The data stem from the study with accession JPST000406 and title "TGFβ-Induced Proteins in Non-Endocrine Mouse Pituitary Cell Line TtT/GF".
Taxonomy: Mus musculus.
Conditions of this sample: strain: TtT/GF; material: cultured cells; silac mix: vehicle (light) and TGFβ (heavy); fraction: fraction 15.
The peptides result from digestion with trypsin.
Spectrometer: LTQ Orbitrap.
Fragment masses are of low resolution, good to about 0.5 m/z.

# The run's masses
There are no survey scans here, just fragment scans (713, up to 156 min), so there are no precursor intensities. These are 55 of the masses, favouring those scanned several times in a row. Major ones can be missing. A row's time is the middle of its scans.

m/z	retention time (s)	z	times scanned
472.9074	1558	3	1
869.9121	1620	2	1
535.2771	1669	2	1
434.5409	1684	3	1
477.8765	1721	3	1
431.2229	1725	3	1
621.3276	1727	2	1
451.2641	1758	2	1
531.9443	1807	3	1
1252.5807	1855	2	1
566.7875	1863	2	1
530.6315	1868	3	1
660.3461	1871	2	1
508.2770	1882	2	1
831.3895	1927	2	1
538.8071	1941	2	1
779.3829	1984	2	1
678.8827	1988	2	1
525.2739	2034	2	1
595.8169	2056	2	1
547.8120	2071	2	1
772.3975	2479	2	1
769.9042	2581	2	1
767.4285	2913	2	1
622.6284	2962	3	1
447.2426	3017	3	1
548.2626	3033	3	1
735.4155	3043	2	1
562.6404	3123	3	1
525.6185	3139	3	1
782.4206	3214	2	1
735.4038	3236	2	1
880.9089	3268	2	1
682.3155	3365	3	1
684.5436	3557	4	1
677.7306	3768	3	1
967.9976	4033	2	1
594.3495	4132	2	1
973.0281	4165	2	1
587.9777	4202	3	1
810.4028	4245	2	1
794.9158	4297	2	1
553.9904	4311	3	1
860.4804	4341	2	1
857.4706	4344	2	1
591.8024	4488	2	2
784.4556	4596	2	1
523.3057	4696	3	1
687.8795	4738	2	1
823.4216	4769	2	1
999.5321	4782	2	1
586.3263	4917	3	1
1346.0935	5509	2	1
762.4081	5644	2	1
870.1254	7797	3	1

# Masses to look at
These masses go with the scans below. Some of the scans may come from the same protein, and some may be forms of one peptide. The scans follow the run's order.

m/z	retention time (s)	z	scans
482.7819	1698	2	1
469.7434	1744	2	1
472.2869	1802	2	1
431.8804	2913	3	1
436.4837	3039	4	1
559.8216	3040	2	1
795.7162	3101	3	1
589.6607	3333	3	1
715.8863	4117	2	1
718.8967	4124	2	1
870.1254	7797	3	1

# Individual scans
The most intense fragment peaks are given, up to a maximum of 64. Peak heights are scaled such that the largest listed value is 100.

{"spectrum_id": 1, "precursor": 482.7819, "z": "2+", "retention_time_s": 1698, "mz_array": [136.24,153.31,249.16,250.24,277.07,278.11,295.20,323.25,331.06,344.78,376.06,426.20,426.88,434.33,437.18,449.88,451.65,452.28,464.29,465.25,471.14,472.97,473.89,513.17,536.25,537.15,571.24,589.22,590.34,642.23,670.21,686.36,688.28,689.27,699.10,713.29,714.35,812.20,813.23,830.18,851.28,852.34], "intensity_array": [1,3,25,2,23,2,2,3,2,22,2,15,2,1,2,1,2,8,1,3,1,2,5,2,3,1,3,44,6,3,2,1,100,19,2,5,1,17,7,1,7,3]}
Candidate: LYVHEAVK[Label:13C(6)] [very high]
From: Plectin (Plec, Q9QXS1)
Annotated peaks:
249.16  a2
277.07  b2
295.20  y5++
323.25  y3
344.78  y6++
376.06  b3
426.20  y7++
452.28  y4
473.89  p-H2O++
513.17  b4
571.24  y5-H2O
589.22  y5
590.34  y5 M+1
642.23  b5
688.28  y6
689.27  y6 M+1
713.29  b6
714.35  b6 M+1
812.20  b7
813.23  b7 M+1
851.28  y7
852.34  y7 M+1

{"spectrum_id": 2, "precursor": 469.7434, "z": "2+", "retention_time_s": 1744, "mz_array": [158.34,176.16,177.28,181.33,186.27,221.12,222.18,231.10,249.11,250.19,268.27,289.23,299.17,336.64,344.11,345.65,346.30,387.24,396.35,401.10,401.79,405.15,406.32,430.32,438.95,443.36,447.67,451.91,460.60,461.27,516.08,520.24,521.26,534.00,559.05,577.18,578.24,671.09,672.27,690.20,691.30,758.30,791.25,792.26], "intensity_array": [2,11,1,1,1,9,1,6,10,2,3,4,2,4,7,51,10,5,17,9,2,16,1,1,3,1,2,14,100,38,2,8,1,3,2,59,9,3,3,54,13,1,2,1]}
Candidate: FTIGDHSR[Label:13C(6)] [very high]
From: WD repeat-containing protein 1 (Wdr1, O88342)
Annotated peaks:
221.12  a2
231.10  b2-H2O
249.11  b2
268.27  y2
289.23  y5++
344.11  b3-H2O
345.65  y6++
396.35  y7++
401.10  b4-H2O
405.15  y3
406.32  y3 M+1
460.60  p-H2O++
520.24  y4
521.26  y4 M+1
534.00  b5
577.18  y5
578.24  y5 M+1
671.09  b6
690.20  y6
691.30  y6 M+1
791.25  y7
792.26  y7 M+1

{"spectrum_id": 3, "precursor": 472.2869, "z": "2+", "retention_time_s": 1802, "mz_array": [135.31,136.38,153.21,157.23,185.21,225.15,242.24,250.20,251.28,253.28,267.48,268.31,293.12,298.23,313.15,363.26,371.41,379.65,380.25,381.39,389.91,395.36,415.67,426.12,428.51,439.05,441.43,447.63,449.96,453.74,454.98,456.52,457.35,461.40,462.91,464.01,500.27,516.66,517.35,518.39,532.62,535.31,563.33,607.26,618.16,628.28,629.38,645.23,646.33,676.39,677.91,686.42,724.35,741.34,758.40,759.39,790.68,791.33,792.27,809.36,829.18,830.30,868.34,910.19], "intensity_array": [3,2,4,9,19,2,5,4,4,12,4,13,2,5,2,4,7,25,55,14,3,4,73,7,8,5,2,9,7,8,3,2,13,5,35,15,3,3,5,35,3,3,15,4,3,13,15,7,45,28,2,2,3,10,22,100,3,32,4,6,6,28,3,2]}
Candidate: IAIQHLDK[Label:13C(6)] [very high]
From: T-complex protein 1 subunit epsilon (Cct5, P80316)
Annotated peaks:
153.21  y1
157.23  a2
185.21  b2
250.20  y2-H2O
268.31  y2
298.23  b3
363.26  y3-H2O
380.25  y6++
415.67  y7++
426.12  b4
462.91  p-H2O++
500.27  y4-H2O
518.39  y4
563.33  b5
628.28  y5-H2O
629.38  y5-NH3
646.33  y5
676.39  b6
741.34  y6-H2O
759.39  y6
791.33  b7
792.27  b7 M+1
830.30  y7

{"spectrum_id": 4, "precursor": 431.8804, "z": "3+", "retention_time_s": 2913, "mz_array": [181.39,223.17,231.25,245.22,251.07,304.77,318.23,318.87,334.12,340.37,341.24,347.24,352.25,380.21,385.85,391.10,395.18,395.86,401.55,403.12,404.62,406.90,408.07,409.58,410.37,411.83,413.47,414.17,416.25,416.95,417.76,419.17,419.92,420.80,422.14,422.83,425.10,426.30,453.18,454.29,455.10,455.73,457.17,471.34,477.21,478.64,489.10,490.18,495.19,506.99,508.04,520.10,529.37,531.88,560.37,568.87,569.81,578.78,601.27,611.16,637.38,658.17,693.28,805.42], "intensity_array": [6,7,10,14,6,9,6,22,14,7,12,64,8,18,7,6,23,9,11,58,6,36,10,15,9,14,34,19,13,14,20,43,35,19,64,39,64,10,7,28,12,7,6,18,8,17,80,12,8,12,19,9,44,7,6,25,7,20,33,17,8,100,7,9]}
Candidate: HVDHFGFIC[Carbamidomethyl]R[Label:13C(6)] [very high]
From: TBC1 domain family member 1 (Tbc1d1, Q60949) (or a close relative)
Annotated peaks:
245.22  b4++
318.87  b5++
334.12  b3-H2O
341.24  y2
347.24  b6++
352.25  b3
403.12  y6++
411.83  b7-H2O++
454.29  y3
455.10  y3 M+1
477.21  b8++
489.10  b4
490.18  b4 M+1
529.37  y8++
578.78  y9++
601.27  y4
658.17  y5
693.28  b6
805.42  y6

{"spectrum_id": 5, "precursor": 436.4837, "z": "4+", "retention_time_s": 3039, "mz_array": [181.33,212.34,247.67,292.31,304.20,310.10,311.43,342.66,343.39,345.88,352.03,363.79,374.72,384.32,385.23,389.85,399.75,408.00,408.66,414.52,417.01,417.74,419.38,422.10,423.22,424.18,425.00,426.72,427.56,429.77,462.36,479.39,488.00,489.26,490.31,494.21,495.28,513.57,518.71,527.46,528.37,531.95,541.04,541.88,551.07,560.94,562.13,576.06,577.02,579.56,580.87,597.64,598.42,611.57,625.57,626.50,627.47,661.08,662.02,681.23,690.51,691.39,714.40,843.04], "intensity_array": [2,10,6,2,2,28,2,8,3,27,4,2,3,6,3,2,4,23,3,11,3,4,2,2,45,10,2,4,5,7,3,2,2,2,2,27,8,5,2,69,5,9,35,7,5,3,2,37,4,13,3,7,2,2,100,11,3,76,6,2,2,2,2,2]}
Candidate: YGAHNYHPLPVALER[Label:13C(6)] [very high]
From: Ornithine aminotransferase, mitochondrial (Oat, P29758)
Annotated peaks:
212.34  y3++
310.10  y2
345.88  y6++ or b9-H2O+++
422.10  b7++
423.22  y3
424.18  y3 M+1
494.21  y4
495.28  y4 M+1
527.46  b9++ or y14+++
576.06  b10++
625.57  b11++
661.08  b12++

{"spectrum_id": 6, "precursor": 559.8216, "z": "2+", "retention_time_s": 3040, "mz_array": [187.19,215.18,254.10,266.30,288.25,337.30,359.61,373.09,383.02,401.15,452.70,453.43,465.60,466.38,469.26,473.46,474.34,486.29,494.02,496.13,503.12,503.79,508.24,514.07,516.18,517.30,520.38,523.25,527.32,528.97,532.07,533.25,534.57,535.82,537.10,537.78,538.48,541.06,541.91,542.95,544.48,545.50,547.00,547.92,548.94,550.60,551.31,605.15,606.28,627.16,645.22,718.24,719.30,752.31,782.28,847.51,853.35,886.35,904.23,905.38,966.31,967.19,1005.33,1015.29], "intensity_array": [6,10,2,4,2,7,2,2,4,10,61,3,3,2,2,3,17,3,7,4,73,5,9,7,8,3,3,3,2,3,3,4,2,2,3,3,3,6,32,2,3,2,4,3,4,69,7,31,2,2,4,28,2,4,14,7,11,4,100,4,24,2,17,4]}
Candidate: ITGEIMHALK[Label:13C(6)] [very high]
From: PDZ and LIM domain protein 7 (Pdlim7, Q3TJD7)
Annotated peaks:
187.19  a2
215.18  b2
254.10  b3-H2O
266.30  y2
337.30  y3
373.09  a4
383.02  b4-H2O
401.15  b4
452.70  y8++
474.34  y4
496.13  b5-H2O
503.12  y9++
514.07  b5
550.60  p-H2O++
605.15  y5
606.28  y5 M+1
627.16  b6-H2O
645.22  b6
718.24  y6
719.30  y6 M+1
782.28  b7
847.51  y7
853.35  b8
886.35  y8-H2O
904.23  y8
905.38  y8 M+1
966.31  b9
967.19  b9 M+1
1005.33  y9

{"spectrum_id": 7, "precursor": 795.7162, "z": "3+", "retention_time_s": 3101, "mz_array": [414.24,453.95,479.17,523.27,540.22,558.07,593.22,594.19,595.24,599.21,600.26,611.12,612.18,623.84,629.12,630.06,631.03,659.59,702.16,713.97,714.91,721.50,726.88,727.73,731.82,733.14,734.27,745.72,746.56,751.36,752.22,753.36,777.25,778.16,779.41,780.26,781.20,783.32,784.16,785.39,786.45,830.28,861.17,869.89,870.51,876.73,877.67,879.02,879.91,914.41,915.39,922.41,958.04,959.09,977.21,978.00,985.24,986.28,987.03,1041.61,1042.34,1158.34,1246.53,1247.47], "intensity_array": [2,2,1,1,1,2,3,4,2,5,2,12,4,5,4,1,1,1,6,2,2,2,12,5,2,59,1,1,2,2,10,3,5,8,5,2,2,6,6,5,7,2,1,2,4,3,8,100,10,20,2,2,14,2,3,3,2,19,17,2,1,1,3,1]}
Candidate: MGPQGSAPAPSSAPLNHGEPSSFR[Label:13C(6)] [very high]
From: RNA polymerase II subunit A C-terminal domain phosphatase (Ctdp1, Q7TSG2)
Annotated peaks:
558.07  b6
599.21  y5
600.26  y5 M+1
611.12  b7-H2O
623.84  y11++
629.12  b7
630.06  b7 M+1
733.14  y22+++
752.22  y23+++
779.41  b9-H2O
780.26  b9-H2O M+1
879.02  y17++
914.41  y18++
922.41  y8
958.04  y19++
986.28  y20++ or b21++
1246.53  y11
1247.47  y11 M+1

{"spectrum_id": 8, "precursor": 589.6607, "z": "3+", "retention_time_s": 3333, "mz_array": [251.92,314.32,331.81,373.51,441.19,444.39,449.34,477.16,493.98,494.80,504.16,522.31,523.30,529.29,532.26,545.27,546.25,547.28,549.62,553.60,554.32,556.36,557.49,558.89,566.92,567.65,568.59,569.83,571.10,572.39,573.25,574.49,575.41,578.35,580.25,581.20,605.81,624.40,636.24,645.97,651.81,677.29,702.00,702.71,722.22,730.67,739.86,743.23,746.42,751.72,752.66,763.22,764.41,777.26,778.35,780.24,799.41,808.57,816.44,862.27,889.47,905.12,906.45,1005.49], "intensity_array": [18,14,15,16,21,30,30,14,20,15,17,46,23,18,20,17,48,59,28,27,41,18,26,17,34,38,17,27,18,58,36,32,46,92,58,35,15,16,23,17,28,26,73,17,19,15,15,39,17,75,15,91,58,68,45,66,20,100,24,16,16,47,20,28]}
Candidate: HAVTLLQVQDC[Carbamidomethyl]HVLK[Label:13C(6)] [very high]
From: Large ribosomal subunit protein uL3m (Mrpl3, Q99N95)
Annotated peaks:
331.81  y5++
504.16  b5-H2O
522.31  b5
553.60  b10++
566.92  y9++
624.40  b11-H2O++
702.00  b12++
730.67  y12++
751.72  b13++
763.22  b7
764.41  b7 M+1
777.26  y6
780.24  y13++
862.27  b8
905.12  y7

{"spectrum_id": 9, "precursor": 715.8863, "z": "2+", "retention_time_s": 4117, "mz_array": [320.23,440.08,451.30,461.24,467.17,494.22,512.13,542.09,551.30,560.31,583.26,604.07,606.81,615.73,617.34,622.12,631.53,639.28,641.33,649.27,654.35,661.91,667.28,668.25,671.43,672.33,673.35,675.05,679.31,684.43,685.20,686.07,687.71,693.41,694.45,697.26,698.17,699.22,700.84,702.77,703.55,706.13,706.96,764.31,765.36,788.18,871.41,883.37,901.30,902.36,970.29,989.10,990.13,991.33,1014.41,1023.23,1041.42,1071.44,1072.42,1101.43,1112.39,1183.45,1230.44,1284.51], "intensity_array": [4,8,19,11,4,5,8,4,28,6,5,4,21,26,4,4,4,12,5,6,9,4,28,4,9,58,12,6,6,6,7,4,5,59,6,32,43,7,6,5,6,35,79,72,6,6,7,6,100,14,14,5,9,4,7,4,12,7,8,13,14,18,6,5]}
Candidate: SLESLHGFVAAATK [very high]
From: Plectin (Plec, Q9QXS1)
Annotated peaks:
451.30  y9++
461.24  y5
512.13  b5-H2O
551.30  y11++
560.31  y6
606.81  y12-H2O++
615.73  y12++
639.28  a6
649.27  b6-H2O
667.28  b6
668.25  b6 M+1
672.33  y13++
706.96  p-H2O++
764.31  y8
765.36  y8 M+1
871.41  b8
883.37  y9-H2O
901.30  y9
902.36  y9 M+1
970.29  b9
1014.41  y10
1041.42  b10
1101.43  y11
1112.39  b11
1183.45  b12
1230.44  y12
1284.51  b13

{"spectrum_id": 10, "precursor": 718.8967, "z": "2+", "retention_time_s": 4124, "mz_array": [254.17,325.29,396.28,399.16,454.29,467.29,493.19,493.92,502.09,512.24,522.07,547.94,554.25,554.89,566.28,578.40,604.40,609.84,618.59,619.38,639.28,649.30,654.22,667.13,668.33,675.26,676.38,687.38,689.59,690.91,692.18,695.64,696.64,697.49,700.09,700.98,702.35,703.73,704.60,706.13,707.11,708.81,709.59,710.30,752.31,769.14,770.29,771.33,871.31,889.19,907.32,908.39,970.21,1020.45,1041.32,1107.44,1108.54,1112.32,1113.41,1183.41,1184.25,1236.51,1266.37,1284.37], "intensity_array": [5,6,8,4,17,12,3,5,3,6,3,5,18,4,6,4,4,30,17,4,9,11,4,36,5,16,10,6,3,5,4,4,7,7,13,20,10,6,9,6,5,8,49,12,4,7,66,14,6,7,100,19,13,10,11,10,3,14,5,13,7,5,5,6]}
Relative to scan 9, the neutral mass is about 6.02 Da heavier. The peaks in common include that scan's b6, b8, b9, b10, b11, b12 and b13. Shifted by that mass, divided by the ion's charge: scan 9's y5 to 467.29, y6 to 566.28, y8 to 770.29, y9 to 907.32, y9++ to 454.29.
Candidate: SLESLHGFVAAATK[Label:13C(6)] [very high]
From: Plectin (Plec, Q9QXS1)
Annotated peaks:
454.29  y9++
467.29  y5
502.09  a5
554.25  y11++
566.28  y6
609.84  y12-H2O++
618.59  y12++
639.28  a6
667.13  b6
675.26  y13++
706.13  b7-H2O
709.59  p-H2O++
752.31  y8-H2O
770.29  y8
771.33  y8 M+1
871.31  b8
907.32  y9
908.39  y9 M+1
970.21  b9
1020.45  y10
1041.32  b10
1107.44  y11
1108.54  y11 M+1
1112.32  b11
1113.41  b11 M+1
1183.41  b12
1184.25  b12 M+1
1236.51  y12
1284.37  b13

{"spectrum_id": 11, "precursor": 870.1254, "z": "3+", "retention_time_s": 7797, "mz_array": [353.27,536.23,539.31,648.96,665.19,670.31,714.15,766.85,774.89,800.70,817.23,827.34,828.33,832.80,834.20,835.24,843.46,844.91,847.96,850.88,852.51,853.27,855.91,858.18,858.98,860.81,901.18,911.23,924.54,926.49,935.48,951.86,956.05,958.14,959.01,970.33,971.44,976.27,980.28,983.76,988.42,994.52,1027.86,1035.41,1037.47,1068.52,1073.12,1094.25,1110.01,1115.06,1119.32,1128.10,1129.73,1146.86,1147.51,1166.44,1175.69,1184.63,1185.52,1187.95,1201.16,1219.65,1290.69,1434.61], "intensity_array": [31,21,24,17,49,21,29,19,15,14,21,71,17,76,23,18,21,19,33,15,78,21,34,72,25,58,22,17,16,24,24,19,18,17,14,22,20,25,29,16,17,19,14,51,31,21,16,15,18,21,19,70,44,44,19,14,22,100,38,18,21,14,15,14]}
Candidate: YSVWIGGSILASLSTFQQMWISK[Label:13C(6)] [very high]
From: Actin, cytoplasmic 2 (Actg1, P63260) (or a close relative)
Annotated peaks:
353.27  y3
536.23  b4
539.31  y4
670.31  y5
766.85  y13++
926.49  y7
935.48  a9
970.33  b18++
1035.41  b19++
1037.47  y19++
1147.51  b11
1219.65  b22-H2O++
1434.61  b14

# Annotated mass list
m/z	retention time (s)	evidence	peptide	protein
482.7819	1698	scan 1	LYVHEAVK[Label:13C(6)]	Plec
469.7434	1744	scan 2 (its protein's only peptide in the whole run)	FTIGDHSR[Label:13C(6)]	Wdr1 (rests on one peptide)
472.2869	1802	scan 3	IAIQHLDK[Label:13C(6)]	Cct5
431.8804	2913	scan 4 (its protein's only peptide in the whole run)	HVDHFGFIC[Carbamidomethyl]R[Label:13C(6)]	Tbc1d1 (or a close relative) (rests on one peptide)
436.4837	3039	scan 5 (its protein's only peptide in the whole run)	YGAHNYHPLPVALER[Label:13C(6)]	Oat (rests on one peptide)
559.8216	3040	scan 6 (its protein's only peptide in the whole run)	ITGEIMHALK[Label:13C(6)]	Pdlim7 (rests on one peptide)
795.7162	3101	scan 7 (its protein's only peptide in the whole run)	MGPQGSAPAPSSAPLNHGEPSSFR[Label:13C(6)]	Ctdp1 (rests on one peptide)
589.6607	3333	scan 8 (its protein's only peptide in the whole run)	HAVTLLQVQDC[Carbamidomethyl]HVLK[Label:13C(6)]	Mrpl3 (rests on one peptide)
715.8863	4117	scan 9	SLESLHGFVAAATK	Plec
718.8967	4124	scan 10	SLESLHGFVAAATK[Label:13C(6)]	Plec
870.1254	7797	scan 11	YSVWIGGSILASLSTFQQMWISK[Label:13C(6)]	Actg1 (or a close relative)

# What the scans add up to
- Scans 1, 9 and 10: 2 peptides of Plectin (Plec, Q9QXS1). These scans cover residues 759-772 and 3551-3558 of its 4691 residues.